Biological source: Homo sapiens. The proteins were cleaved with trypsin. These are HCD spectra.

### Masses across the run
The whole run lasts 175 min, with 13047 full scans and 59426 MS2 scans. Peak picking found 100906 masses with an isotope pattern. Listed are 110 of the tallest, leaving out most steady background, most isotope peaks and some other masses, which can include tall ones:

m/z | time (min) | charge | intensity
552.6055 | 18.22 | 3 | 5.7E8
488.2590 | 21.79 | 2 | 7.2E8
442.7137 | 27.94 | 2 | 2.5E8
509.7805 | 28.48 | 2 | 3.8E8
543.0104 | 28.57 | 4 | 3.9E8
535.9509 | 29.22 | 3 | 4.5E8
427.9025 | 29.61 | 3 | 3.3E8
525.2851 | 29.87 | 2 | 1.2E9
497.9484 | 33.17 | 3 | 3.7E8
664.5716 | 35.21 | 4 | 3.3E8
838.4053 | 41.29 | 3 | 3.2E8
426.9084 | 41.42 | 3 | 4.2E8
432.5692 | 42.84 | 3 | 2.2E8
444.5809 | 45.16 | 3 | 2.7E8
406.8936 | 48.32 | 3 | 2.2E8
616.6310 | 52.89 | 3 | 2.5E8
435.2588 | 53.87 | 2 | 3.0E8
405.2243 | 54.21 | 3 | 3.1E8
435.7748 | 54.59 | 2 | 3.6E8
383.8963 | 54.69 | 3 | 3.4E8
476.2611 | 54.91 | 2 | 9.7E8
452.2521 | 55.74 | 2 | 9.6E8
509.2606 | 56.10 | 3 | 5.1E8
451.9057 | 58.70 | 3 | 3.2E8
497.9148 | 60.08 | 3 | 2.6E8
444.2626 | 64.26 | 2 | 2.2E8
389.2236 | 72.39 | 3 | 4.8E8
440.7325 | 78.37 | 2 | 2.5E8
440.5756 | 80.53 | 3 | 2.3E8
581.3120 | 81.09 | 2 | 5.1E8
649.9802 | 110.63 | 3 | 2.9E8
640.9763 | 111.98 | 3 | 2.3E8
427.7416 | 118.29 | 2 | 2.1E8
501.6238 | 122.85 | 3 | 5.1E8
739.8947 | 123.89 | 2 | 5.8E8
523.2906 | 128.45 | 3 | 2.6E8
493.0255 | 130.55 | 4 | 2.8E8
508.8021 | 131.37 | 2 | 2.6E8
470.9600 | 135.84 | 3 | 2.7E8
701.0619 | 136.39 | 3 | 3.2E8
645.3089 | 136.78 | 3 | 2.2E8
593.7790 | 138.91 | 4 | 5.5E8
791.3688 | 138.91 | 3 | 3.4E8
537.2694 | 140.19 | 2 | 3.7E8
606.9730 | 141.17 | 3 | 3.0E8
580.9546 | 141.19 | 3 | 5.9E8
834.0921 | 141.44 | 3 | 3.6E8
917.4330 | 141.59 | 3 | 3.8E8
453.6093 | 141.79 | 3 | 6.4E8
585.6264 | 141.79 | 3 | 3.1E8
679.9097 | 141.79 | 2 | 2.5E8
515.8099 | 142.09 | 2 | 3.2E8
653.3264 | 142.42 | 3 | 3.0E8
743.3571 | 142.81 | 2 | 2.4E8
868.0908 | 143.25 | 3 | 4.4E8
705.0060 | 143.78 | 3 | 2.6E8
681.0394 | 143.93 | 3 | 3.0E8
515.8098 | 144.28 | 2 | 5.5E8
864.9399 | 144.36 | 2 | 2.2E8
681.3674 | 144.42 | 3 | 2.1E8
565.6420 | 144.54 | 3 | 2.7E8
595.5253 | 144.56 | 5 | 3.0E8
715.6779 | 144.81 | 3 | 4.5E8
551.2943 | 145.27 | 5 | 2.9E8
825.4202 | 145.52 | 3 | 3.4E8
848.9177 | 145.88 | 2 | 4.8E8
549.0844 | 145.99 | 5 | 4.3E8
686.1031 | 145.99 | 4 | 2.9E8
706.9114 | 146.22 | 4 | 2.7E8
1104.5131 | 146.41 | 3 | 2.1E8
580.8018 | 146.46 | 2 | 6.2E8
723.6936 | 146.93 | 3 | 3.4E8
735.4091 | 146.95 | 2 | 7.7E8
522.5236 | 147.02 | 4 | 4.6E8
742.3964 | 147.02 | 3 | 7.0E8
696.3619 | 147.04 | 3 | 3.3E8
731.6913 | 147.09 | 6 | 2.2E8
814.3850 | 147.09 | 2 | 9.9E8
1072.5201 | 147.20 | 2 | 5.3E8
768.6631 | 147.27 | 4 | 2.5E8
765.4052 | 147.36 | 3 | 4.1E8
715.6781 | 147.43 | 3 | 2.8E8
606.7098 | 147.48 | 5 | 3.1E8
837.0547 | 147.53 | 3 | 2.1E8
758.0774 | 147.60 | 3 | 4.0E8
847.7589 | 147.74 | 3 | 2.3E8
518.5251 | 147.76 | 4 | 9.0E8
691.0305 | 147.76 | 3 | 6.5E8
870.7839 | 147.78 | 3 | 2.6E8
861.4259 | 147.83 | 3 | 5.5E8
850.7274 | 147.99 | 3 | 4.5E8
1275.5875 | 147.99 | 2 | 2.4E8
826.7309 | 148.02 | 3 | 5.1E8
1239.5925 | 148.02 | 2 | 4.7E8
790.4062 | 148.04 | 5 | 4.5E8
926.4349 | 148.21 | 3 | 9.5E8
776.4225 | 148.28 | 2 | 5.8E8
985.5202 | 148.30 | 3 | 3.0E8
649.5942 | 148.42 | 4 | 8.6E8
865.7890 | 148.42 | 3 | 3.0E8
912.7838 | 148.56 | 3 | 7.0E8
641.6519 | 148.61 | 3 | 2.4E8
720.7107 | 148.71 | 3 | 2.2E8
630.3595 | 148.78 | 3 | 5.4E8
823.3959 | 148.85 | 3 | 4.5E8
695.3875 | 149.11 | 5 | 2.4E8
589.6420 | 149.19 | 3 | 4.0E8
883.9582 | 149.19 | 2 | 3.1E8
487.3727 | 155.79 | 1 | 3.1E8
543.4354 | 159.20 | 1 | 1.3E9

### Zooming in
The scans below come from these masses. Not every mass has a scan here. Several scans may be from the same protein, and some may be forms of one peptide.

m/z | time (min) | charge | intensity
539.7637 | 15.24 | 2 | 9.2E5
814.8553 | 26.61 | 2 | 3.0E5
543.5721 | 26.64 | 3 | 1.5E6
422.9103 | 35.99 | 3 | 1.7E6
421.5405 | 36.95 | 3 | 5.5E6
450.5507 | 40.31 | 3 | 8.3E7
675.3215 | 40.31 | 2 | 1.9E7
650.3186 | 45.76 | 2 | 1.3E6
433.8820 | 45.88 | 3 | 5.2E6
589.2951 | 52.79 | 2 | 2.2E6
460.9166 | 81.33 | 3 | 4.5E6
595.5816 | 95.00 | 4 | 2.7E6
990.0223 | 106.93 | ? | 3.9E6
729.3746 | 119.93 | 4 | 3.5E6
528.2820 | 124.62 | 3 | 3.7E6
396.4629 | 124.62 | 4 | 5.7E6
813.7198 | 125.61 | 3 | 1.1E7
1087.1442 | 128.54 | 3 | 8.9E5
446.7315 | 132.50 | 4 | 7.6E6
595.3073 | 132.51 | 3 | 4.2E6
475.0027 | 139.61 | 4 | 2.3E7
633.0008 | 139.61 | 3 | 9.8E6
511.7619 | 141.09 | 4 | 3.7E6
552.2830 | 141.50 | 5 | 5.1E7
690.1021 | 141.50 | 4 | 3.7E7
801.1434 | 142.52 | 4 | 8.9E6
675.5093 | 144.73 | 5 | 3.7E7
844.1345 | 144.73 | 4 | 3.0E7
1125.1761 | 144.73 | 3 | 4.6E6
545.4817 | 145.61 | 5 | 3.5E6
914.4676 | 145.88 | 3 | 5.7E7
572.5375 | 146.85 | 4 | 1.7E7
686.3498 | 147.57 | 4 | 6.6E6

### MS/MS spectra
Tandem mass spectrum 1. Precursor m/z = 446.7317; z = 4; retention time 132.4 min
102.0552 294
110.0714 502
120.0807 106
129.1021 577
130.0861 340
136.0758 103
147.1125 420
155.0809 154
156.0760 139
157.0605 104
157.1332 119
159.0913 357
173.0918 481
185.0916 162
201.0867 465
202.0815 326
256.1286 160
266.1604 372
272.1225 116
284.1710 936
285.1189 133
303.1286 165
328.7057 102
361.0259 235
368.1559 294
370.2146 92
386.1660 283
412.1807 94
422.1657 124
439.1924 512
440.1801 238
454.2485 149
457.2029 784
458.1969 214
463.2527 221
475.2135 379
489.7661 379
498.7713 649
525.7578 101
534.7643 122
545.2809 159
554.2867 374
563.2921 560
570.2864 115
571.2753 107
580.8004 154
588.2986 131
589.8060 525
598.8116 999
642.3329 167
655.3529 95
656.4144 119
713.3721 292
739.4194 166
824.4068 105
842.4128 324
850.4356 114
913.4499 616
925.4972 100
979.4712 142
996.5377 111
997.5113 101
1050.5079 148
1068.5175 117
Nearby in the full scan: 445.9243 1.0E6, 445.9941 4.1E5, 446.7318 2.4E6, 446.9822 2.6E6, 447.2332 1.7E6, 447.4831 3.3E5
Proposed peptides:
* SNTTAIAEAWARLDHK, probability 99%
Explained peaks: 102.0552 [imm. E], 110.0714 [imm. H], 129.1021 [y1-H2O+], 130.0861 [y1-NH3+], 147.1125 [y1+], 155.0809 [int TA-H2O], 159.0913 [imm. W], 173.0918 [int TA], 201.0867 [int AE], 202.0815 [b2+], 266.1604 [y2-H2O+], 272.1225 [int AEA], 284.1710 [y2+], 285.1189 [b3-H2O+], 303.1286 [b3+], 370.2146 [y6++], 386.1660 [b4-H2O+], 454.2485 [y7-H2O++], 457.2029 [b5-H2O+], 463.2527 [y7++], 475.2135 [b5+], 489.7661 [y8-H2O++], 498.7713 [y8++], 554.2867 [y9-H2O++], 563.2921 [y9++], 570.2864 [b6-H2O+], 571.2753 [b6-NH3+], 588.2986 [b6+], 589.8060 [y10-H2O++], 598.8116 [y10++], 655.3529 [y11++], 739.4194 [y6+], 925.4972 [y7+], 996.5377 [y8+]

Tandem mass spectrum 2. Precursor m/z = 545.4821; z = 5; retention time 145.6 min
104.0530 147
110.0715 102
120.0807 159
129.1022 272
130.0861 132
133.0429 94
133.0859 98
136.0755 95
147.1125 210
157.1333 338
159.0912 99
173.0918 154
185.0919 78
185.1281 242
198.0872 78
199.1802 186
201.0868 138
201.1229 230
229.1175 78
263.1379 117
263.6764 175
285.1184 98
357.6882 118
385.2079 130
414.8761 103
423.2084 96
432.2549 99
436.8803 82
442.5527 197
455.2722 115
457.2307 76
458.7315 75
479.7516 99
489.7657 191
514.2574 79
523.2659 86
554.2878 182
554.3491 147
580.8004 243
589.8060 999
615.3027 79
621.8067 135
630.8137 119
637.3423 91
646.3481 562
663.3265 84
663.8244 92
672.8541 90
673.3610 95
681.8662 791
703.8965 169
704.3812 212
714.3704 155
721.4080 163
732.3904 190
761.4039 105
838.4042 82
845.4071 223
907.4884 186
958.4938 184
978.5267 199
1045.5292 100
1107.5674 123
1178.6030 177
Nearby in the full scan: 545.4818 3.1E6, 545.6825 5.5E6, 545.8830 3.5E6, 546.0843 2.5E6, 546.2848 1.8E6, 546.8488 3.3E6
Proposed peptides:
* VQRAVC(cam)MLSNTTAIAEAWARLD(-h2o)HK, probability 80%
* something else, probability 20%
Explained peaks: 104.0530 [imm. M], 110.0715 [imm. H], 129.1022 [y1-H2O+], 130.0861 [y1-NH3+], 133.0429 [imm. C(cam)], 147.1125 [y1+], 157.1333 [int AI-CO], 159.0912 [imm. W], 173.0918 [int TA], 185.1281 [int AI], 201.0868 [int AE], 201.1229 [int LS], 357.6882 [b6++], 385.2079 [int AIAE], 423.2084 [b7++], 455.2722 [b4+], 479.7516 [b8++], 489.7657 [y8++], 514.2574 [b9-H2O++], 523.2659 [b9++], 554.2878 [y9++], 580.8004 [y10-H2O++], 589.8060 [y10++], 621.8067 [b11-H2O++], 630.8137 [b11++], 637.3423 [y11-H2O++], 646.3481 [y11++], 681.8662 [y12++], 704.3812 [y6-NH3+], 714.3704 [b6+], 721.4080 [y6+], 732.3904 [y13++], 845.4071 [b7+], 907.4884 [y7+], 958.4938 [b8+], 978.5267 [y8+], 1045.5292 [b9+], 1107.5674 [y9+], 1178.6030 [y10+]

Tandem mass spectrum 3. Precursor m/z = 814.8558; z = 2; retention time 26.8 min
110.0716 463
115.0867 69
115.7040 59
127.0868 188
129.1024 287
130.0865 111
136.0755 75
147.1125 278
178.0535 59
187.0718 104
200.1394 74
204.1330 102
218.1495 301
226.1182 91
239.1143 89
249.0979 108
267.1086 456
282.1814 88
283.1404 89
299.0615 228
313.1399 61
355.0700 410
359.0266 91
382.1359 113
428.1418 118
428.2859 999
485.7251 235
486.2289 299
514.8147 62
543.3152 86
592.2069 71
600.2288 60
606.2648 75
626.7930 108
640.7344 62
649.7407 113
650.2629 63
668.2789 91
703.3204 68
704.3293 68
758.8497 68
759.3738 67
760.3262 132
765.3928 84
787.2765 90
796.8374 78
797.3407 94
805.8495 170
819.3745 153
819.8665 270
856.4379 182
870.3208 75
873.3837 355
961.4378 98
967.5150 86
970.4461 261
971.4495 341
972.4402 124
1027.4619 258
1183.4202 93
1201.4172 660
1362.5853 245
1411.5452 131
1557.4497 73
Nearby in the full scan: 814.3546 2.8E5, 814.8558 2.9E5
Proposed peptides:
* HEDGTQSDSEDPLAK, probability 99%
Explained peaks: 110.0716 [imm. H], 129.1024 [y1-H2O+], 130.0865 [y1-NH3+], 147.1125 [y1+], 200.1394 [y2-H2O+], 218.1495 [y2+], 239.1143 [a2+], 249.0979 [b2-H2O+], 267.1086 [b2+], 282.1814 [int PLA], 382.1359 [b3+], 428.2859 [y4+], 543.3152 [y5+], 592.2069 [b11-H2O++], 640.7344 [b12-H2O++], 649.7407 [b12++], 805.8495 [parent-H2O++], 870.3208 [b8+], 961.4378 [y9+], 1183.4202 [b11-H2O+], 1201.4172 [b11+], 1362.5853 [y13+], 1411.5452 [b13+]

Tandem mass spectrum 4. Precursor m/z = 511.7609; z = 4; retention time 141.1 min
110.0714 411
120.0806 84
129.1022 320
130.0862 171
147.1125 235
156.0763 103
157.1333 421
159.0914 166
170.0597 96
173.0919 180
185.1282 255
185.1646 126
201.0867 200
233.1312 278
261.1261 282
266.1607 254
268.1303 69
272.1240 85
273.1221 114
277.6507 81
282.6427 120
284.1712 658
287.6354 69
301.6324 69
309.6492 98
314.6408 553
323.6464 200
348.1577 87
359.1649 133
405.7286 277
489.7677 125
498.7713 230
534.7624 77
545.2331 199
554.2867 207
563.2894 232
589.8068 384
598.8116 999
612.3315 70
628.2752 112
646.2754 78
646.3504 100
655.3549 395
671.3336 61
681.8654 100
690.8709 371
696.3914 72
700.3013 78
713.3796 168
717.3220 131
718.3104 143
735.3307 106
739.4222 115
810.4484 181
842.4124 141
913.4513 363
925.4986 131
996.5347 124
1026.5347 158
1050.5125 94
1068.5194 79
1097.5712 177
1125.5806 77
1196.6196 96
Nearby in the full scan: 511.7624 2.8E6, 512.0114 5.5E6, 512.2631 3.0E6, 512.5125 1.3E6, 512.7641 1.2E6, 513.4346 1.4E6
Compared with scan 1, this peptide measures about 260.12 Da heavier. Recurring here: that scan's y2+, y6+, y7+, y8+, y8++, y9++, y10++ and y11++. Shifted by that mass: scan 1's b5+ to 735.3307 (b7+ here).
Proposed peptides:
* M(ox)LSNTTAIAEAWARLDHK, probability 99%
Explained peaks: 110.0714 [imm. H], 129.1022 [y1-H2O+], 130.0862 [y1-NH3+], 147.1125 [y1+], 157.1333 [int AI-CO], 159.0914 [imm. W], 173.0919 [int TA], 185.1282 [int AI], 201.0867 [int AE], 233.1312 [a2+], 261.1261 [b2+], 266.1607 [y2-H2O+], 272.1240 [int AEA], 284.1712 [y2+], 348.1577 [b3+], 489.7677 [y8-H2O++], 498.7713 [y8++], 545.2331 [b5-H2O+], 554.2867 [y9-H2O++], 563.2894 [y9++], 589.8068 [y10-H2O++], 598.8116 [y10++], 646.3504 [y11-H2O++], 655.3549 [y11++], 671.3336 [b7-CH4SO+], 681.8654 [y12-H2O++], 690.8709 [y12++], 717.3220 [b7-H2O+], 718.3104 [b7-NH3+], 735.3307 [b7+], 739.4222 [y6+], 925.4986 [y7+], 996.5347 [y8+], 1125.5806 [y9+], 1196.6196 [y10+]

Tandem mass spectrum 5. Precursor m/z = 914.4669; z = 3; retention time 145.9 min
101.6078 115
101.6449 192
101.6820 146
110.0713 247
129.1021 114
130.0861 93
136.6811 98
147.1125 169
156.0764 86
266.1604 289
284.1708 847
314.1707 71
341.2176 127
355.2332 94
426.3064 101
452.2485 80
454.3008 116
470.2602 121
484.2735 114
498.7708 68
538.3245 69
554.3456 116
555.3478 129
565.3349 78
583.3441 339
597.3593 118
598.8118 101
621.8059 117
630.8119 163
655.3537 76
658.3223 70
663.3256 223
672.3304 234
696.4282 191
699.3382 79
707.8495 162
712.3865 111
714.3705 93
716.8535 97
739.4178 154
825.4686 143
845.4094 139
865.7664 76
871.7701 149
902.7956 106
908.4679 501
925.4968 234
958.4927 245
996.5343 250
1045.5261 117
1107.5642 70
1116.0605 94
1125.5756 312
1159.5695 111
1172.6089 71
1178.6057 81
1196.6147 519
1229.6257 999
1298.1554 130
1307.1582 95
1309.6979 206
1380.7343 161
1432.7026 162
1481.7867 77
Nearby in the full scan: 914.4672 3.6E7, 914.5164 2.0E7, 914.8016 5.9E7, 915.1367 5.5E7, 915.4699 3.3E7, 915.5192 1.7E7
Relative to scan 1, this peptide measures about 957.48 Da heavier. Shared peaks include scan 1's y1+, y2+, y6+, y7+, y8+, y8++, y10++ and y11++. Moved by the same mass: scan 1's b2+ to 1159.5695 (b10+ here), b5+ to 1432.7026 (b13+ here).
Proposed peptides:
* VQRAVC(cam)MLSNTTAIAEAWARLDHK, probability 99%
Explained peaks: 110.0713 [imm. H], 129.1021 [y1-H2O+], 130.0861 [y1-NH3+], 147.1125 [y1+], 266.1604 [y2-H2O+], 284.1708 [y2+], 314.1707 [int IAE], 498.7708 [y8++], 554.3456 [b5+], 598.8118 [y10++], 621.8059 [b11-H2O++], 630.8119 [b11++], 655.3537 [y11++], 672.3304 [b12-H2O++], 707.8495 [b13-H2O++], 714.3705 [b6+], 716.8535 [b13++], 739.4178 [y6+], 845.4094 [b7+], 908.4679 [parent-H2O+++], 925.4968 [y7+], 958.4927 [b8+], 996.5343 [y8+], 1045.5261 [b9+], 1107.5642 [y9-H2O+], 1125.5756 [y9+], 1159.5695 [b10+], 1178.6057 [y10-H2O+], 1196.6147 [y10+], 1229.6257 [b22++], 1298.1554 [b23++], 1309.6979 [y11+], 1380.7343 [y12+], 1432.7026 [b13+], 1481.7867 [y13+]

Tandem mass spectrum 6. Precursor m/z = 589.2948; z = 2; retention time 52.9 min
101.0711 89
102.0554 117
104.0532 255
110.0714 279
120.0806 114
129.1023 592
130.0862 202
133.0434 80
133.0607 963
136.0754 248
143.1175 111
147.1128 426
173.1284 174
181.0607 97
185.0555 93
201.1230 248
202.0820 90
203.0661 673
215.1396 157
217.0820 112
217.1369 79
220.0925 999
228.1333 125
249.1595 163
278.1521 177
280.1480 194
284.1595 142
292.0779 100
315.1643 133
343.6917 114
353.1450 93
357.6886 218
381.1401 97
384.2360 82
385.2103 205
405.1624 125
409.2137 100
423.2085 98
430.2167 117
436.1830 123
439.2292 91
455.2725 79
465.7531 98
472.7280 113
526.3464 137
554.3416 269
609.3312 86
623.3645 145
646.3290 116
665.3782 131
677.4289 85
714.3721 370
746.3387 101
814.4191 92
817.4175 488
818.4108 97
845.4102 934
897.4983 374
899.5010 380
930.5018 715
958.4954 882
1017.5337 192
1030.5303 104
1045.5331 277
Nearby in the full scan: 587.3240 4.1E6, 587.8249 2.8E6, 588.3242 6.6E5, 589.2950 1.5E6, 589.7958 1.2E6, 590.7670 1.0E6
Against scan 5, the neutral mass is about 1563.80 Da lighter. Shared peaks include that scan's b5+, b6+, b7+, b8+ and b9+.
Proposed peptides:
* VQRAVC(cam)MLSN, probability 99%
Explained peaks: 101.0711 [imm. Q], 104.0532 [imm. M], 133.0434 [imm. C(cam)], 133.0607 [y1+], 173.1284 [int LS-CO], 201.1230 [int LS], 202.0820 [y2-H2O+], 203.0661 [y2-NH3+], 220.0925 [y2+], 228.1333 [b2+], 292.0779 [int C(cam)M], 315.1643 [y3-H2O+], 357.6886 [b6++], 384.2360 [b3+], 405.1624 [int C(cam)ML], 423.2085 [b7++], 455.2725 [b4+], 526.3464 [a5+], 554.3416 [b5+], 714.3721 [b6+], 817.4175 [a7+], 845.4102 [b7+], 930.5018 [a8+], 958.4954 [b8+], 1017.5337 [a9+], 1045.5331 [b9+]

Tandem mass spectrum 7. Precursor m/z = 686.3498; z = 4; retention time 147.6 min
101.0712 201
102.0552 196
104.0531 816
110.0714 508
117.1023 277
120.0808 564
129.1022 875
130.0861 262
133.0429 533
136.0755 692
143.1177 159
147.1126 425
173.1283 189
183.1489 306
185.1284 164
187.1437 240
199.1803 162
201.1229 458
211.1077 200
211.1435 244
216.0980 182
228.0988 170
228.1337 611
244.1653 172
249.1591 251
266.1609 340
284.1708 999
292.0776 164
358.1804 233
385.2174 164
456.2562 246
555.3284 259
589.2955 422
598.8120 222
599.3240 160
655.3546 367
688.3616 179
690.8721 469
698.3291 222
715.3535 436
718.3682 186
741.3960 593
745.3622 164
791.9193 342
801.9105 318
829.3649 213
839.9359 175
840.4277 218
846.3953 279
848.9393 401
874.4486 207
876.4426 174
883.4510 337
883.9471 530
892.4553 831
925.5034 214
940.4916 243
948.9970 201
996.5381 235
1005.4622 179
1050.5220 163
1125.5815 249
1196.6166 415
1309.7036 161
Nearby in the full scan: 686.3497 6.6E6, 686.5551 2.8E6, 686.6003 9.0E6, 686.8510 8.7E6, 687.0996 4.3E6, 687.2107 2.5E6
Relative to scan 5, this peptide measures about 0.99 Da heavier. The peaks in common include scan 5's y2+, y7+, y8+, y9+, y10+, y10++, y11+ and y11++. Shifted by that mass: that scan's b5+ to 555.3284, b6+ to 715.3535, b7+ to 846.3953.
Proposed peptides:
* VQR(cit)AVC(cam)MLSNTTAIAEAWARLDHK, probability 85%
* something else, probability 15%
Explained peaks: 101.0712 [imm. Q], 102.0552 [imm. E], 104.0531 [imm. M], 110.0714 [imm. H], 129.1022 [y1-H2O+], 130.0861 [y1-NH3+], 133.0429 [imm. C(cam)], 147.1126 [y1+], 173.1283 [int LS-CO], 185.1284 [int AI], 201.1229 [int LS], 211.1077 [b2-NH3+], 216.0980 [int NT], 228.1337 [b2+], 266.1609 [y2-H2O+], 284.1708 [y2+], 292.0776 [int C(cam)M], 358.1804 [b6++], 385.2174 [b3+], 456.2562 [b4+], 555.3284 [b5+], 598.8120 [y10++], 655.3546 [y11++], 690.8721 [y12++], 698.3291 [b6-NH3+], 715.3535 [b6+], 741.3960 [y13++], 791.9193 [y14++], 829.3649 [b7-NH3+], 839.9359 [y15-H2O++], 840.4277 [y15-NH3++], 846.3953 [b7+], 848.9393 [y15++], 883.4510 [y16-H2O++], 883.9471 [y16-NH3++], 892.4553 [y16++], 925.5034 [y7+], 940.4916 [y17-NH3++], 948.9970 [y17++], 996.5381 [y8+], 1125.5815 [y9+], 1196.6166 [y10+], 1309.7036 [y11+]

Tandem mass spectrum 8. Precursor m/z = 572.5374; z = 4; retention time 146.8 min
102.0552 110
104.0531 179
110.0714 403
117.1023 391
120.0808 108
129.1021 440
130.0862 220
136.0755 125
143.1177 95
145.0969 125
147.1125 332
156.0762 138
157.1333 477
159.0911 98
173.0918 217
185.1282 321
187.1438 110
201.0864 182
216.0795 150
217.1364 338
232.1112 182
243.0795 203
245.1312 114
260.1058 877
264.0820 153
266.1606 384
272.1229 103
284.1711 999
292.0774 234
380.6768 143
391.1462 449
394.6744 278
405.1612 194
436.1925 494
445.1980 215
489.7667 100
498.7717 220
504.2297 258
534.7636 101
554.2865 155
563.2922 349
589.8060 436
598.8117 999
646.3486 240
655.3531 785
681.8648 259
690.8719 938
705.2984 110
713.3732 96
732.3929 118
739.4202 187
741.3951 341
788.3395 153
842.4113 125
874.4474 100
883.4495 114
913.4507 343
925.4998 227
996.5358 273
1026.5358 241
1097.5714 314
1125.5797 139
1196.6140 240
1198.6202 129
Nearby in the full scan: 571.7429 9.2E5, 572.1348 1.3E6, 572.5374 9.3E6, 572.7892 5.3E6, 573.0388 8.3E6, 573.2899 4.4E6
Relative to scan 5, the neutral mass is about 454.26 Da lighter. The peaks in common include that scan's y6+, y7+, y8+, y8++, y9+, y10+, y10++ and y11++. Moved by the same mass: scan 5's b6+ to 260.1058 (b2+ here), b7+ to 391.1462 (b3+ here), b8+ to 504.2297 (b4+ here), b10+ to 705.2984 (b6+ here).
Proposed peptides:
* VC(cam)MLSNTTAIAEAWARLDHK, probability 99%
Explained peaks: 102.0552 [imm. E], 104.0531 [imm. M], 110.0714 [imm. H], 129.1021 [y1-H2O+], 130.0862 [y1-NH3+], 145.0969 [int TA-CO], 147.1125 [y1+], 157.1333 [int AI-CO], 159.0911 [imm. W], 173.0918 [int TA], 185.1282 [int AI], 201.0864 [int AE], 217.1364 [int ML-CO], 232.1112 [a2+], 245.1312 [int ML], 260.1058 [b2+], 264.0820 [int C(cam)M-CO], 266.1606 [y2-H2O+], 272.1229 [int AEA], 284.1711 [y2+], 292.0774 [int C(cam)M], 391.1462 [b3+], 405.1612 [int C(cam)ML], 489.7667 [y8-H2O++], 498.7717 [y8++], 504.2297 [b4+], 554.2865 [y9-H2O++], 563.2922 [y9++], 589.8060 [y10-H2O++], 598.8117 [y10++], 646.3486 [y11-H2O++], 655.3531 [y11++], 681.8648 [y12-H2O++], 690.8719 [y12++], 705.2984 [b6+], 732.3929 [y13-H2O++], 739.4202 [y6+], 741.3951 [y13++], 788.3395 [b7-H2O+], 883.4495 [y16-H2O++], 925.4998 [y7+], 996.5358 [y8+], 1125.5797 [y9+], 1196.6140 [y10+]

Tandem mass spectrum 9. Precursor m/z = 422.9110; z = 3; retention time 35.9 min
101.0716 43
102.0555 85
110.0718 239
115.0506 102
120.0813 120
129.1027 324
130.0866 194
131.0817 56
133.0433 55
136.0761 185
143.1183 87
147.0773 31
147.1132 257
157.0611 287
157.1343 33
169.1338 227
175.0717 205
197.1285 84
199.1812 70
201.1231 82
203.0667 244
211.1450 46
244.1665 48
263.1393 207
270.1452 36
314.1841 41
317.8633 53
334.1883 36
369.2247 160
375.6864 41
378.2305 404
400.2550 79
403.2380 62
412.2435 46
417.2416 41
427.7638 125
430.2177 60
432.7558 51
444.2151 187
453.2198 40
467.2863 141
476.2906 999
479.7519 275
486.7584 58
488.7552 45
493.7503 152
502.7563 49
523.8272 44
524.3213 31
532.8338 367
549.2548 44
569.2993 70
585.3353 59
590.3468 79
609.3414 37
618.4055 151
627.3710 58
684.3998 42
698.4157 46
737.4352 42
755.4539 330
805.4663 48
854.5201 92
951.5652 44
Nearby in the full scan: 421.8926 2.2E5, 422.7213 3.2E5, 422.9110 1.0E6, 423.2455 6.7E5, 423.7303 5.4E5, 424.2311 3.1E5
Proposed peptides:
* SDLPVHTRTLK, probability 99%
Explained peaks: 110.0718 [imm. H], 129.1027 [y1-H2O+], 130.0866 [y1-NH3+], 147.1132 [y1+], 169.1338 [int PV-CO], 175.0717 [a2+], 197.1285 [int PV], 203.0667 [b2+], 211.1450 [int LP], 317.8633 [y8+++], 334.1883 [int PVH], 369.2247 [y6-H2O++], 378.2305 [y6++], 427.7638 [y7++], 467.2863 [y8-H2O++], 476.2906 [y8++], 523.8272 [y9-H2O++], 524.3213 [y9-NH3++], 532.8338 [y9++], 590.3468 [y10++], 755.4539 [y6+], 854.5201 [y7+]

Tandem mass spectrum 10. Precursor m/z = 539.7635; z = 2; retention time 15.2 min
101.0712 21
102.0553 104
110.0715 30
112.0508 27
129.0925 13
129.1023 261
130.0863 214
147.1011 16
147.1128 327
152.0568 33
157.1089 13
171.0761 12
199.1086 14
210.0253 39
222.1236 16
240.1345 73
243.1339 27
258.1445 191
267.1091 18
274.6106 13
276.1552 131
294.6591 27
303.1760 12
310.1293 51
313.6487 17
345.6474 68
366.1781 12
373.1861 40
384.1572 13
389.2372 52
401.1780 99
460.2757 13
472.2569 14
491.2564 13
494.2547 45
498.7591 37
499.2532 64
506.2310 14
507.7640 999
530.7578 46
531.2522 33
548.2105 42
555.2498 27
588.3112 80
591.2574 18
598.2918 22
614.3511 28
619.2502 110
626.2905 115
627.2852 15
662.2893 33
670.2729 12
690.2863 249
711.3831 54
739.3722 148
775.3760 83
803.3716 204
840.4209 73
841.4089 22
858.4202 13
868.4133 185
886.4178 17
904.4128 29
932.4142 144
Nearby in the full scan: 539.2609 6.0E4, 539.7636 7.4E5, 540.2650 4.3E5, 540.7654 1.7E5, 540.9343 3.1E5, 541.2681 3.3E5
Proposed peptides:
* REDM(ox)AALEK, probability 99%
Explained peaks: 102.0553 [imm. E], 129.1023 [y1-H2O+], 130.0863 [y1-NH3+], 147.1128 [y1+], 243.1339 [int LE], 258.1445 [y2-H2O+], 274.6106 [b4++], 276.1552 [y2+], 310.1293 [b5++], 345.6474 [b6++], 373.1861 [a3+], 389.2372 [y3+], 401.1780 [b3+], 460.2757 [y4+], 507.7640 [parent-CH4SO++], 530.7578 [parent-H2O++], 531.2522 [parent-NH3++], 548.2105 [b4+], 555.2498 [b5-CH4SO+], 591.2574 [a5+], 614.3511 [y6-CH4SO+], 619.2502 [b5+], 626.2905 [b6-CH4SO+], 662.2893 [a6+], 690.2863 [b6+], 739.3722 [b7-CH4SO+], 775.3760 [a7+], 803.3716 [b7+], 858.4202 [y8-CH4SO+], 868.4133 [b8-CH4SO+], 904.4128 [y8-H2O+], 932.4142 [b8+]

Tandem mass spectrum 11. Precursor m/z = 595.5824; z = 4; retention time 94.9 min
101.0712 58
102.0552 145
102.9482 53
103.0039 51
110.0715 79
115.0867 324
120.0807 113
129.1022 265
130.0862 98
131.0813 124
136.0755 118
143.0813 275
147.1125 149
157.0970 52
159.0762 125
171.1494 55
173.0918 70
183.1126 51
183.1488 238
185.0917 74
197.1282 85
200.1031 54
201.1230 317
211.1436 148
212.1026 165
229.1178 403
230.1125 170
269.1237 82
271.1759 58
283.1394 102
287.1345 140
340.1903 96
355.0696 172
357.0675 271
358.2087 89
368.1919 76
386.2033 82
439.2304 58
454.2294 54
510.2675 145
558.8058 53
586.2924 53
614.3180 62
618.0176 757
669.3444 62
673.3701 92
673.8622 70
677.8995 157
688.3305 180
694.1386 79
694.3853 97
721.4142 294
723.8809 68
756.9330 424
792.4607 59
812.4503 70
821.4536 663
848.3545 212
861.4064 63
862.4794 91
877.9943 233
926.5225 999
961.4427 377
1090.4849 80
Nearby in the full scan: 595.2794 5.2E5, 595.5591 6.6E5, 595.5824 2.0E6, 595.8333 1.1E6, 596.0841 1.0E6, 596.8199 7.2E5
Proposed peptides:
* AASAAGVPLEASGEQVRLQRQIK, probability 90%
Explained peaks: 101.0712 [imm. Q], 102.0552 [imm. E], 115.0867 [a2+], 129.1022 [y1-H2O+], 130.0862 [y1-NH3+], 131.0813 [int AS-CO], 143.0813 [b2+], 147.1125 [y1+], 157.0970 [int GV], 159.0762 [int AS], 183.1488 [int PL-CO], 197.1282 [int VP], 200.1031 [int AAG], 211.1436 [int PL], 212.1026 [b3-H2O+], 230.1125 [b3+], 283.1394 [b4-H2O+], 287.1345 [int SAAG], 510.2675 [b7-H2O+], 618.0176 [y16+++], 677.8995 [y11++], 721.4142 [y12++], 756.9330 [y13++], 812.4503 [y14-H2O++], 821.4536 [y14++], 877.9943 [y15++], 926.5225 [y16++]

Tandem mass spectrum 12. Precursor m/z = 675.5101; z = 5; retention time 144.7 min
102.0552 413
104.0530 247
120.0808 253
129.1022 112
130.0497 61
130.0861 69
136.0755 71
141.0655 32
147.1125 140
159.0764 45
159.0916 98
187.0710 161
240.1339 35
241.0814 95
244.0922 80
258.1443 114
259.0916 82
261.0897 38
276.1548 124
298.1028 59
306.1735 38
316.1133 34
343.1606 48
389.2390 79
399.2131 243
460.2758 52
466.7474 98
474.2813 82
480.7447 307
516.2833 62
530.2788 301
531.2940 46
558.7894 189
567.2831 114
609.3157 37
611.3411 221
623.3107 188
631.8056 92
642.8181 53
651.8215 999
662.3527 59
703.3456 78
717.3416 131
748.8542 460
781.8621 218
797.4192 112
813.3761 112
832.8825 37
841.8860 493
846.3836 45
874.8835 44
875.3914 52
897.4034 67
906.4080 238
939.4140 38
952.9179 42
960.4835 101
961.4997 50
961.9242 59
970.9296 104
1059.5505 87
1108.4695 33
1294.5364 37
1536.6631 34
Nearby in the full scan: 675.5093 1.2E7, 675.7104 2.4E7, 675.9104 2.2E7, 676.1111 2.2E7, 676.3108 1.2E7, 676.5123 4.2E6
Compared with scan 10, the neutral mass is about 2295.00 Da heavier. Recurring here: scan 10's y1+, y2+, y3+ and y4+.
Proposed peptides:
* RAFVHWYVGEGMEEGEFSEAREDMAALEK, probability 99%
Explained peaks: 102.0552 [imm. E], 104.0530 [imm. M], 120.0808 [imm. F], 129.1022 [y1-H2O+], 130.0861 [y1-NH3+], 136.0755 [imm. Y], 147.1125 [y1+], 159.0764 [int GE-CO], 159.0916 [imm. W], 187.0710 [int GE], 241.0814 [int EE-H2O], 244.0922 [int GEG], 258.1443 [y2-H2O+], 259.0916 [int EE], 261.0897 [int ME], 276.1548 [y2+], 298.1028 [int EEG-H2O], 306.1735 [b5++], 316.1133 [int EEG], 343.1606 [int VGEG], 389.2390 [y3+], 399.2131 [b6++], 460.2758 [y4+], 474.2813 [b4+], 480.7447 [b7++], 530.2788 [b8++], 558.7894 [b9++], 567.2831 [y10++], 611.3411 [b5+], 623.3107 [b10++], 631.8056 [y11++], 642.8181 [b11-H2O++], 651.8215 [b11++], 662.3527 [y6+], 717.3416 [b12++], 748.8542 [y13++], 781.8621 [b13++], 797.4192 [b6+], 813.3761 [y14++], 832.8825 [y15-H2O++], 841.8860 [y15++], 846.3836 [b14++], 897.4034 [y16-H2O++], 939.4140 [b16++], 960.4835 [b7+], 961.9242 [y17-H2O++], 970.9296 [y17++], 1059.5505 [b8+]

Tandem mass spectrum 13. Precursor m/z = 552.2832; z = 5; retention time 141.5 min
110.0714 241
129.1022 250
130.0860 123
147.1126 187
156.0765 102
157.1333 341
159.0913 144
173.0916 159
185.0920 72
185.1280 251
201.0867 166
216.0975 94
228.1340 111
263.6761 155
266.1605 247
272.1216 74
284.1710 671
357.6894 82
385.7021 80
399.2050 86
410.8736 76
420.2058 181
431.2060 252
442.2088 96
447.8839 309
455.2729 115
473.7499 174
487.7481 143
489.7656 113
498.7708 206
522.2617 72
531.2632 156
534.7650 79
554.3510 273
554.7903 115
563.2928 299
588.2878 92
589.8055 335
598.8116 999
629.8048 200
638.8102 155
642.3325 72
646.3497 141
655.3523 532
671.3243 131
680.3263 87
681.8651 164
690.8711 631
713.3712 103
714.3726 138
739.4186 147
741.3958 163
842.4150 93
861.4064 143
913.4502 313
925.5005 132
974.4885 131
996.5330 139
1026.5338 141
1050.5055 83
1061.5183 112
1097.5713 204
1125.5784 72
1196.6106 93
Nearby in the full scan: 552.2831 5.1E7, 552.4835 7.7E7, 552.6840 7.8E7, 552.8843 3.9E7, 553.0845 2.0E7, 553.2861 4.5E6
Against scan 5, the neutral mass is about 16.00 Da heavier. Shared peaks include that scan's y6+, y7+, y8+, y8++, y9+, y10+, y10++ and y11++. Shifted by that mass, divided by the ion's charge: that scan's b7+ to 861.4064, b8+ to 974.4885, b9+ to 1061.5183, b11++ to 638.8102.
Proposed peptides:
* VQRAVC(cam)M(ox)LSNTTAIAEAWARLDHK, probability 99%
Explained peaks: 110.0714 [imm. H], 129.1022 [y1-H2O+], 130.0860 [y1-NH3+], 147.1126 [y1+], 157.1333 [int AI-CO], 159.0913 [imm. W], 173.0916 [int TA], 185.1280 [int AI], 201.0867 [int AE], 216.0975 [int NT], 228.1340 [b2+], 266.1605 [y2-H2O+], 272.1216 [int AEA], 284.1710 [y2+], 357.6894 [b6++], 431.2060 [b7++], 455.2729 [b4+], 487.7481 [b8++], 489.7656 [y8-H2O++], 498.7708 [y8++], 522.2617 [b9-H2O++], 531.2632 [b9++], 563.2928 [y9++], 588.2878 [b10++], 589.8055 [y10-H2O++], 598.8116 [y10++], 629.8048 [b11-H2O++], 638.8102 [b11++], 646.3497 [y11-H2O++], 655.3523 [y11++], 680.3263 [b12-H2O++], 681.8651 [y12-H2O++], 690.8711 [y12++], 714.3726 [b6+], 739.4186 [y6+], 741.3958 [y13++], 861.4064 [b7+], 925.5005 [y7+], 974.4885 [b8+], 996.5330 [y8+], 1061.5183 [b9+], 1125.5784 [y9+], 1196.6106 [y10+]

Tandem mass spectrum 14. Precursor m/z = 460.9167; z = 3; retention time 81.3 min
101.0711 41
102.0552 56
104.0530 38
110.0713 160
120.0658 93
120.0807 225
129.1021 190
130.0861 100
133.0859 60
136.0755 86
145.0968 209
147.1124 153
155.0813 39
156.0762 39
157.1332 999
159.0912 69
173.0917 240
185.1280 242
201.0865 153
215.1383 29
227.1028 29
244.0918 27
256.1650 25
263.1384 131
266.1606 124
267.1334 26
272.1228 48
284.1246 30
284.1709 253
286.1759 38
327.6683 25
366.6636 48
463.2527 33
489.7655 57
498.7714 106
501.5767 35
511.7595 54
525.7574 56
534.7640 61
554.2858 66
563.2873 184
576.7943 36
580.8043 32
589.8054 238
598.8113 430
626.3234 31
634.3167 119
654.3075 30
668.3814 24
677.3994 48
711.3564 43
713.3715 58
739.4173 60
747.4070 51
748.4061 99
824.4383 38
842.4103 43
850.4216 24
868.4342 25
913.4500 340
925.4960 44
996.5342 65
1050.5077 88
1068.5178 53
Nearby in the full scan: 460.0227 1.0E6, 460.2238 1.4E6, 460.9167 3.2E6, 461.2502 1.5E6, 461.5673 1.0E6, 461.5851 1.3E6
Relative to scan 1, the neutral mass is about 403.17 Da lighter. Shared peaks include that scan's y2+, y6+, y7+, y7++, y8+, y8++, y9++ and y10++. Shifted by that mass: that scan's b6+ to 185.1280 (b2+ here).
Proposed peptides:
* AIAEAWARLDHK, probability 99%
Explained peaks: 102.0552 [imm. E], 110.0713 [imm. H], 129.1021 [y1-H2O+], 130.0861 [y1-NH3+], 147.1124 [y1+], 157.1332 [a2+], 159.0912 [imm. W], 173.0917 [int AE-CO], 185.1280 [b2+], 201.0865 [int AE], 256.1650 [b3+], 266.1606 [y2-H2O+], 272.1228 [int AEA], 284.1709 [y2+], 463.2527 [y7++], 489.7655 [y8-H2O++], 498.7714 [y8++], 554.2858 [y9-H2O++], 563.2873 [y9++], 589.8054 [y10-H2O++], 598.8113 [y10++], 668.3814 [y5+], 739.4173 [y6+], 925.4960 [y7+], 996.5342 [y8+]

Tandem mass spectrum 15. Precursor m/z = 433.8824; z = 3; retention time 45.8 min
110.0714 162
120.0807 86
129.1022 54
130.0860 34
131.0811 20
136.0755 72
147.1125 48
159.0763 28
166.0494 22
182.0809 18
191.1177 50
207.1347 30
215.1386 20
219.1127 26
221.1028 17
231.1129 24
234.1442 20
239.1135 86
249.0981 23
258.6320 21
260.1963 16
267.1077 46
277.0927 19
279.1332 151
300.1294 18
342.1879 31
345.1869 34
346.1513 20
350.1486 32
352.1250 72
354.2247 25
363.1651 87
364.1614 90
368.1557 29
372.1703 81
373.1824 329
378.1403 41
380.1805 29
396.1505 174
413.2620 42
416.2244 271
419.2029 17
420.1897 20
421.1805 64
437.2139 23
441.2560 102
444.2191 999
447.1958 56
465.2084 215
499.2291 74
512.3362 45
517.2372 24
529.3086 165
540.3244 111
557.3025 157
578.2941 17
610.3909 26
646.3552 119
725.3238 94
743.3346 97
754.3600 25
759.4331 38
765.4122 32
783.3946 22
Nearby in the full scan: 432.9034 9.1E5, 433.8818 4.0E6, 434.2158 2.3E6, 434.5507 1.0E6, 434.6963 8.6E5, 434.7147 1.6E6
Proposed peptides:
* RSEALPEHTPY, probability 99%
Explained peaks: 110.0714 [imm. H], 136.0755 [imm. Y], 182.0809 [y1+], 221.1028 [int HT-H2O], 239.1135 [int HT], 249.0981 [int EH-H2O], 267.1077 [int EH], 279.1332 [y2+], 345.1869 [a3+], 346.1513 [int PEH-H2O], 363.1651 [y6-H2O++], 364.1614 [int PEH], 368.1557 [int EHT], 372.1703 [y6++], 373.1824 [b3+], 380.1805 [y3+], 416.2244 [a4+], 444.2191 [b4+], 465.2084 [int PEHT], 499.2291 [y4-H2O+], 517.2372 [y4+], 529.3086 [a5+], 557.3025 [b5+], 725.3238 [y6-H2O+], 743.3346 [y6+], 783.3946 [b7+]

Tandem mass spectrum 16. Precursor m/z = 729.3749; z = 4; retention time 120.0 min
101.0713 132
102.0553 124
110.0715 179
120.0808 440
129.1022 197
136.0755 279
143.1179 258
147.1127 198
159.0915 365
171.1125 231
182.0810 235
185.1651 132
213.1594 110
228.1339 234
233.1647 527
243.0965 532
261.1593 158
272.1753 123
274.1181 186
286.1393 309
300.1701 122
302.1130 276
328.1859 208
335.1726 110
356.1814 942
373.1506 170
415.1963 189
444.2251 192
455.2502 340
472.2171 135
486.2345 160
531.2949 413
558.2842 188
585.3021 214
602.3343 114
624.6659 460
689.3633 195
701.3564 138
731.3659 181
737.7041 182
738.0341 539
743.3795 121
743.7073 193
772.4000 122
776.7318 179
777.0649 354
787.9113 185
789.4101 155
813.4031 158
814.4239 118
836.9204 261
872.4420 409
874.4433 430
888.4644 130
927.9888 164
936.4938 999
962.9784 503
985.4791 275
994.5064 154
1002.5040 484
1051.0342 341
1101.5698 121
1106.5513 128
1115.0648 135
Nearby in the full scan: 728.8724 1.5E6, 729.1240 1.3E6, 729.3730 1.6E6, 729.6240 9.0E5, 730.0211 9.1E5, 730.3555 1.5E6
Proposed peptides:
* VADWLVQNDPSLLHRVGPGDDRHSTK selected as M+2, probability 90%
Explained peaks: 101.0713 [imm. Q], 110.0715 [imm. H], 129.1022 [y1-H2O+], 143.1179 [a2+], 147.1127 [y1+], 171.1125 [b2+], 286.1393 [b3+], 373.1506 [int ADW], 415.1963 [int DWL], 444.2251 [a4+], 472.2171 [b4+], 486.2345 [int ADWL], 585.3021 [b5+], 624.6659 [y17+++], 731.3659 [y13++], 743.3795 [y6+], 743.7073 [y20+++], 776.7318 [y21+++], 777.0649 [y21+++ 13C], 787.9113 [y14++], 927.9888 [y17-NH3++], 936.4938 [y17++], 1051.0342 [y19++], 1106.5513 [y20-NH3++], 1115.0648 [y20++]

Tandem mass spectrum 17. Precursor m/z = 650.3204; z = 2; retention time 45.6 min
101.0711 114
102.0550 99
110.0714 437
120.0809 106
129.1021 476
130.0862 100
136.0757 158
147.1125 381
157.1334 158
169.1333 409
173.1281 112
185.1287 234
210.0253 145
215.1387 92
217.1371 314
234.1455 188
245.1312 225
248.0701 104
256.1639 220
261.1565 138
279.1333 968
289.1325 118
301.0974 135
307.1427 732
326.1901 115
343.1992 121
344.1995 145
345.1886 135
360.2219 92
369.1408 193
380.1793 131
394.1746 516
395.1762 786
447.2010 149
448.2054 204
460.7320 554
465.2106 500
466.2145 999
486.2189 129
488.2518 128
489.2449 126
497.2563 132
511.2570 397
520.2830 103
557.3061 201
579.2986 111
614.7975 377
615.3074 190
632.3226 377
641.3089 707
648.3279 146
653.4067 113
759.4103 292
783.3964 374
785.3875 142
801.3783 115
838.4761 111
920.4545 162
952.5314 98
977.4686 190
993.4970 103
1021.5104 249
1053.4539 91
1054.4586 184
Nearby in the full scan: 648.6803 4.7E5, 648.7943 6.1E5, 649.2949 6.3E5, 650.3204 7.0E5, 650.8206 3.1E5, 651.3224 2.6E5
Proposed peptides:
* RSEALPEHTPY, probability 30%
* something else, probability 70%
Explained peaks: 102.0550 [imm. E], 110.0714 [imm. H], 136.0757 [imm. Y], 279.1333 [y2+], 345.1886 [a3+], 380.1793 [y3+], 460.7320 [b8++], 465.2106 [int PEHT], 511.2570 [b9++], 557.3061 [b5+], 641.3089 [parent-H2O++], 783.3964 [b7+], 920.4545 [b8+], 1021.5104 [b9+]

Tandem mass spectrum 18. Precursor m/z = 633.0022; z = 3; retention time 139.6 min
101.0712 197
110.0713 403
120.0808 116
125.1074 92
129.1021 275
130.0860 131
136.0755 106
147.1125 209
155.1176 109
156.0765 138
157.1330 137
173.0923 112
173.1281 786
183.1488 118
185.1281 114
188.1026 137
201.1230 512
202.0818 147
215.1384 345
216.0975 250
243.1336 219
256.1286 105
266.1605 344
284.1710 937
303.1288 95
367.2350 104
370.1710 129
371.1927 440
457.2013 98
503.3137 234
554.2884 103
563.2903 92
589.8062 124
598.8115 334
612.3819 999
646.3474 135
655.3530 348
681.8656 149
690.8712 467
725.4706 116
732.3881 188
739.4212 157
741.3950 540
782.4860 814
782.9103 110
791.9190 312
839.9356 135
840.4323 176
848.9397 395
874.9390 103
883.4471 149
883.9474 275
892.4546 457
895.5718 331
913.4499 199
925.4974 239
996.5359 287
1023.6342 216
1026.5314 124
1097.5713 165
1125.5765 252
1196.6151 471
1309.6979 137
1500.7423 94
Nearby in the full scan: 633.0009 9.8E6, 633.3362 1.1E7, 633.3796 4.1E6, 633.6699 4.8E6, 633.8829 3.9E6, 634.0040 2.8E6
Compared with scan 1, the neutral mass is about 113.09 Da heavier. Shared peaks include that scan's y1+, y2+, y6+, y7+, y8+, y9++, y10++ and y11++.
Proposed peptides:
* LSNTTAIAEAWARLDHK, probability 99%
Explained peaks: 110.0713 [imm. H], 129.1021 [y1-H2O+], 130.0860 [y1-NH3+], 147.1125 [y1+], 157.1330 [int AI-CO], 173.0923 [int TA], 173.1281 [a2+], 185.1281 [int AI], 188.1026 [int NT-CO], 201.1230 [b2+], 202.0818 [int SN], 216.0975 [int NT], 266.1605 [y2-H2O+], 284.1710 [y2+], 303.1288 [int SNT], 554.2884 [y9-H2O++], 563.2903 [y9++], 589.8062 [y10-H2O++], 598.8115 [y10++], 646.3474 [y11-H2O++], 655.3530 [y11++], 681.8656 [y12-H2O++], 690.8712 [y12++], 732.3881 [y13-H2O++], 739.4212 [y6+], 741.3950 [y13++], 782.9103 [y14-H2O++], 791.9190 [y14++], 839.9356 [y15-H2O++], 840.4323 [y15-NH3++], 848.9397 [y15++], 883.4471 [b9-H2O+], 883.9474 [y16-NH3++], 892.4546 [y16++], 925.4974 [y7+], 996.5359 [y8+], 1125.5765 [y9+], 1196.6151 [y10+], 1309.6979 [y11+]

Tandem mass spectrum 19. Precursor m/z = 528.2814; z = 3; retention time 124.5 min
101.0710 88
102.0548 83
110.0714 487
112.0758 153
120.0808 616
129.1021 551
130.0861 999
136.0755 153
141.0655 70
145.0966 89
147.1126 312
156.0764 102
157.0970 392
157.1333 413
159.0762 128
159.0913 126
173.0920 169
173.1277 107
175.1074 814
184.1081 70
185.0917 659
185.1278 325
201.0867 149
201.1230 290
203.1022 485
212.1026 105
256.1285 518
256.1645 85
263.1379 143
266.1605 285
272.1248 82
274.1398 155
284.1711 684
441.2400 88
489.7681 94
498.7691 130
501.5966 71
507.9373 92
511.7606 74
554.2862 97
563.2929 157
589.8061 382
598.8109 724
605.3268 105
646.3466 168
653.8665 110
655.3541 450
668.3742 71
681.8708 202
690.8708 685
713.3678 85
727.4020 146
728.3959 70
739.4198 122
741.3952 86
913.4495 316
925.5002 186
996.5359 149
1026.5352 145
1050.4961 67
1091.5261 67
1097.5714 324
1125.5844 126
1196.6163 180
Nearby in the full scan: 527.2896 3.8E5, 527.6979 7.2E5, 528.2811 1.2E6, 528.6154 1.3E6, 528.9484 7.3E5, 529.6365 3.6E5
Relative to scan 1, the neutral mass is about 201.08 Da lighter. The peaks in common include that scan's y2+, y6+, y7+, y8+, y8++, y9++, y10++ and y11++. Moved by the same mass: that scan's b5+ to 274.1398 (b3+ here).
Proposed peptides:
* TTAIAEAWARLDHK, probability 99%
Explained peaks: 102.0548 [imm. E], 110.0714 [imm. H], 129.1021 [y1-H2O+], 130.0861 [y1-NH3+], 145.0966 [int TA-CO], 147.1126 [y1+], 157.1333 [int AI-CO], 159.0913 [imm. W], 173.0920 [int TA], 175.1074 [a2+], 185.0917 [b2-H2O+], 185.1278 [int AI], 201.0867 [int AE], 203.1022 [b2+], 256.1285 [b3-H2O+], 256.1645 [int AIA], 266.1605 [y2-H2O+], 272.1248 [int AEA], 274.1398 [b3+], 284.1711 [y2+], 489.7681 [y8-H2O++], 498.7691 [y8++], 554.2862 [y9-H2O++], 563.2929 [y9++], 589.8061 [y10-H2O++], 598.8109 [y10++], 646.3466 [y11-H2O++], 655.3541 [y11++], 681.8708 [y12-H2O++], 690.8708 [y12++], 739.4198 [y6+], 741.3952 [y13++], 925.5002 [y7+], 996.5359 [y8+], 1125.5844 [y9+], 1196.6163 [y10+]

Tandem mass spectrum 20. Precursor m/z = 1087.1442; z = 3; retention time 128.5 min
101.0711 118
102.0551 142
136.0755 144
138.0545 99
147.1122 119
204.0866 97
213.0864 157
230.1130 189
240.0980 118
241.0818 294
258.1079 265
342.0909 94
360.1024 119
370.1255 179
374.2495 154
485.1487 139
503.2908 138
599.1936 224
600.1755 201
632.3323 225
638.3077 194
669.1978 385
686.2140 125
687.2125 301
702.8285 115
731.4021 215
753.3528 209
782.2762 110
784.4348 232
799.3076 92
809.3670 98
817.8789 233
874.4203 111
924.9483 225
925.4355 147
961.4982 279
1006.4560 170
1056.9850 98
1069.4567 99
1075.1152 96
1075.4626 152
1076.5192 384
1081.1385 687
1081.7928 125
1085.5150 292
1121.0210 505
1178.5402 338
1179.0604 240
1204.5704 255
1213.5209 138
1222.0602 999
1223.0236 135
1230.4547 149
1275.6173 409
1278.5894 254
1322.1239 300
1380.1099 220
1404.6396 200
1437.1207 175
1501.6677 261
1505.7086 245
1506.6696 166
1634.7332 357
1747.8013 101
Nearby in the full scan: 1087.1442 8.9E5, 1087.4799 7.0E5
Proposed peptides:
* QEEDDSLSDAGTYTIETEAQDTEVEEARK, probability 99%
Explained peaks: 101.0711 [a1+], 102.0551 [imm. E], 136.0755 [imm. Y], 147.1122 [y1+], 230.1130 [a2+], 240.0980 [b2-H2O+], 241.0818 [b2-NH3+], 258.1079 [b2+], 342.0909 [int EDD-H2O], 360.1024 [int EDD], 370.1255 [b3-NH3+], 374.2495 [y3+], 485.1487 [b4-NH3+], 503.2908 [y4+], 599.1936 [b5-H2O+], 600.1755 [b5-NH3+], 632.3323 [y5+], 638.3077 [y11++], 686.2140 [b6-H2O+], 687.2125 [b6-NH3+], 702.8285 [y12++], 731.4021 [y6+], 753.3528 [y13++], 799.3076 [b7-H2O+], 809.3670 [y14-NH3++], 817.8789 [y14++], 874.4203 [y15++], 924.9483 [y16++], 961.4982 [y8+], 1056.9850 [y18++], 1076.5192 [y9+], 1081.1385 [parent-H2O+++], 1085.5150 [y19++], 1121.0210 [y20++], 1178.5402 [y21++], 1204.5704 [y10+], 1222.0602 [y22++], 1230.4547 [b12-H2O+], 1275.6173 [y11+], 1278.5894 [y23++], 1322.1239 [y24++], 1404.6396 [y12+], 1437.1207 [y26++], 1501.6677 [y27++], 1505.7086 [y13+], 1634.7332 [y14+], 1747.8013 [y15+]

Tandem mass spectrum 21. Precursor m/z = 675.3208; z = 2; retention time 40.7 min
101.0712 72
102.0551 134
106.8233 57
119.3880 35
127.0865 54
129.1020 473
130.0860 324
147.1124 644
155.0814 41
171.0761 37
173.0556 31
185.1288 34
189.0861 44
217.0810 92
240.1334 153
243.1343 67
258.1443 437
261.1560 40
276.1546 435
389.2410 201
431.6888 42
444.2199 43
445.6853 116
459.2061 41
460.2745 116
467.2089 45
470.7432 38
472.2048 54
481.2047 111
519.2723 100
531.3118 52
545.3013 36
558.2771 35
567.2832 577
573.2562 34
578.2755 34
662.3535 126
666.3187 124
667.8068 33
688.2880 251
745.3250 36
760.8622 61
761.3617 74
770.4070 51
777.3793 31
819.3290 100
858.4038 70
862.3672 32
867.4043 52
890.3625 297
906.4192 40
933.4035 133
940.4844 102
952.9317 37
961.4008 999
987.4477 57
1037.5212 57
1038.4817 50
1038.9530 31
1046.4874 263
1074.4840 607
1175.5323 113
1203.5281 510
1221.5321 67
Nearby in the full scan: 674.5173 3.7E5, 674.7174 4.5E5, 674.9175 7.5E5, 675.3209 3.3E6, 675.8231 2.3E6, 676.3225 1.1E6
Compared with scan 12, this peptide measures about 2023.89 Da lighter. Recurring here: scan 12's y1+, y2+, y3+, y4+, y6+ and y10++.
Proposed peptides:
* SEAREDMAALEK, probability 99%
Explained peaks: 102.0551 [imm. E], 129.1020 [y1-H2O+], 130.0860 [y1-NH3+], 147.1124 [y1+], 185.1288 [int AL], 189.0861 [a2+], 217.0810 [b2+], 243.1343 [int LE], 258.1443 [y2-H2O+], 276.1546 [y2+], 389.2410 [y3+], 444.2199 [b4+], 445.6853 [b8++], 460.2745 [y4+], 481.2047 [b9++], 531.3118 [y5+], 558.2771 [y10-H2O++], 567.2832 [y10++], 573.2562 [b5+], 662.3535 [y6+], 666.3187 [parent-H2O++], 688.2880 [b6+], 777.3793 [y7+], 819.3290 [b7+], 862.3672 [a8+], 890.3625 [b8+], 906.4192 [y8+], 933.4035 [a9+], 961.4008 [b9+], 1046.4874 [a10+], 1074.4840 [b10+], 1175.5323 [a11+], 1203.5281 [b11+]

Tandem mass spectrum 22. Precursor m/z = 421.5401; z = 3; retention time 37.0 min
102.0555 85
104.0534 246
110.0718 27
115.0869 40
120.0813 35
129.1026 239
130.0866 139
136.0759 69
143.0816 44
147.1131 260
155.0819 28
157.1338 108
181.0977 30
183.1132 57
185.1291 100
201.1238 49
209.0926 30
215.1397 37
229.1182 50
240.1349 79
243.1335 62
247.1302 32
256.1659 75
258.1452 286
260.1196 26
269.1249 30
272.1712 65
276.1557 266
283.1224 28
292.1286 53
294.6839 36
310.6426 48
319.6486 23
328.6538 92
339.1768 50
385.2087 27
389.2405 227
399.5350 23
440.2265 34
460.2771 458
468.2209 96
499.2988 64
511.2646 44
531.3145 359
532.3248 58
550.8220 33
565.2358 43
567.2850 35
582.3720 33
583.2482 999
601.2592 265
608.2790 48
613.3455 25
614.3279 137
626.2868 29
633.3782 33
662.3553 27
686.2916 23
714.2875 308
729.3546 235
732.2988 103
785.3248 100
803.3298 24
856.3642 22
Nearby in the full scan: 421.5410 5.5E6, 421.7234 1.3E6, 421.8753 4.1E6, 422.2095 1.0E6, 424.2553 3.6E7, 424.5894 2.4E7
Compared with scan 21, this peptide measures about 87.03 Da lighter. Shared peaks include scan 21's y1+, y2+, y3+, y4+, y5+, y6+ and y10++. Shifted by that mass: scan 21's b6+ to 601.2592 (b5+ here), b7+ to 732.2988 (b6+ here), b8+ to 803.3298 (b7+ here).
Proposed peptides:
* EAREDMAALEK, probability 99%
Explained peaks: 102.0555 [a1+], 104.0534 [imm. M], 115.0869 [int AA-CO], 129.1026 [y1-H2O+], 130.0866 [y1-NH3+], 143.0816 [int AA], 147.1131 [y1+], 157.1338 [int AL-CO], 185.1291 [int AL], 215.1397 [int LE-CO], 243.1335 [int LE], 256.1659 [int AAL], 258.1452 [y2-H2O+], 276.1557 [y2+], 292.1286 [b5-H2O++], 339.1768 [b3-H2O+], 385.2087 [int AALE], 389.2405 [y3+], 460.2771 [y4+], 468.2209 [b4-H2O+], 531.3145 [y5+], 567.2850 [y10++], 583.2482 [b5-H2O+], 601.2592 [b5+], 662.3553 [y6+], 714.2875 [b6-H2O+], 732.2988 [b6+], 785.3248 [b7-H2O+], 803.3298 [b7+], 856.3642 [b8-H2O+]

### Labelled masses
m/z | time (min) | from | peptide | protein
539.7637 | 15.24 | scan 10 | REDM(ox)AALEK | TUBA1B (or a close relative)
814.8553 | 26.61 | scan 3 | HEDGTQSDSEDPLAK | CEP170B
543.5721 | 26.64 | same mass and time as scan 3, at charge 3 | HEDGTQSDSEDPLAK | CEP170B
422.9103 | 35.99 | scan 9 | SDLPVHTRTLK | CEP170B
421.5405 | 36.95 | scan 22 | EAREDMAALEK | TUBA1B (or a close relative)
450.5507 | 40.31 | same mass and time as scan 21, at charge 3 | SEAREDMAALEK | TUBA1B (or a close relative)
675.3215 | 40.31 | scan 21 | SEAREDMAALEK | TUBA1B (or a close relative)
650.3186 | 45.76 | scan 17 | RSEALPEHTPY (only a guess) | CEP170B, if the peptide is right
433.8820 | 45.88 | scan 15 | RSEALPEHTPY | CEP170B
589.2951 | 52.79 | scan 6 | VQRAVC(cam)MLSN | TUBA1B (or a close relative)
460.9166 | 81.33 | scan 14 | AIAEAWARLDHK | TUBA1B (or a close relative)
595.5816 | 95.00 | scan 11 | AASAAGVPLEASGEQVRLQRQIK | CEP170B
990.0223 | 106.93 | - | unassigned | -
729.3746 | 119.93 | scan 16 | VADWLVQNDPSLLHRVGPGDDRHSTK selected as M+2 | CEP170B
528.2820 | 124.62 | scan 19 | TTAIAEAWARLDHK | TUBA1B (or a close relative)
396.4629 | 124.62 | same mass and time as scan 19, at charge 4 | TTAIAEAWARLDHK | TUBA1B (or a close relative)
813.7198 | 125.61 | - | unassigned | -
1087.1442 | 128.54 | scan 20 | QEEDDSLSDAGTYTIETEAQDTEVEEARK | CEP170B
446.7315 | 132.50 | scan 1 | SNTTAIAEAWARLDHK | TUBA1B (or a close relative)
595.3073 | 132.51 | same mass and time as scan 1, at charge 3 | SNTTAIAEAWARLDHK | TUBA1B (or a close relative)
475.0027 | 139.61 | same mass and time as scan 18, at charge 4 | LSNTTAIAEAWARLDHK | TUBA1B (or a close relative)
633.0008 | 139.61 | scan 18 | LSNTTAIAEAWARLDHK | TUBA1B (or a close relative)
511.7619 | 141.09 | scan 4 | M(ox)LSNTTAIAEAWARLDHK | TUBA1B (or a close relative)
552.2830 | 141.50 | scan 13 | VQRAVC(cam)M(ox)LSNTTAIAEAWARLDHK | TUBA1B (or a close relative)
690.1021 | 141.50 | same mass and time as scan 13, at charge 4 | VQRAVC(cam)M(ox)LSNTTAIAEAWARLDHK | TUBA1B (or a close relative)
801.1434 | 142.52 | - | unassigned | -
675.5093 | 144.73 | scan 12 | RAFVHWYVGEGMEEGEFSEAREDMAALEK | TUBA1B (or a close relative)
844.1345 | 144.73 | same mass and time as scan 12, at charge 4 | RAFVHWYVGEGMEEGEFSEAREDMAALEK | TUBA1B (or a close relative)
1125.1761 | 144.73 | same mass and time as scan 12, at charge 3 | RAFVHWYVGEGMEEGEFSEAREDMAALEK | TUBA1B (or a close relative)
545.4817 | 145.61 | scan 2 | VQRAVC(cam)MLSNTTAIAEAWARLD(-h2o)HK (uncertain) | TUBA1B (or a close relative), if the peptide is right
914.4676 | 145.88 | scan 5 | VQRAVC(cam)MLSNTTAIAEAWARLDHK | TUBA1B (or a close relative)
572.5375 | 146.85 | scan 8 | VC(cam)MLSNTTAIAEAWARLDHK | TUBA1B (or a close relative)
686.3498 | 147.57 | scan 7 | VQR(cit)AVC(cam)MLSNTTAIAEAWARLDHK | TUBA1B (or a close relative)

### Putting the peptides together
- Scans 1, 4, 5, 6, 7, 8, 10, 12, 13, 14, 18, 19, 21 and 22: 12 peptides of Tubulin alpha-1B chain (TUBA1B, P68363). These scans cover residues 371-394 and 402-430 of its 451 residues. Each could also come from a close relative. Scan 2 may belong here too.
- Scans 3, 9, 11, 15, 16 and 20: 6 peptides of Centrosomal protein of 170 kDa protein B (CEP170B, Q9Y4F5). These scans cover residues 130-140, 314-350, 354-391 and 558-586 of its 1589 residues. Scan 17 may belong here too.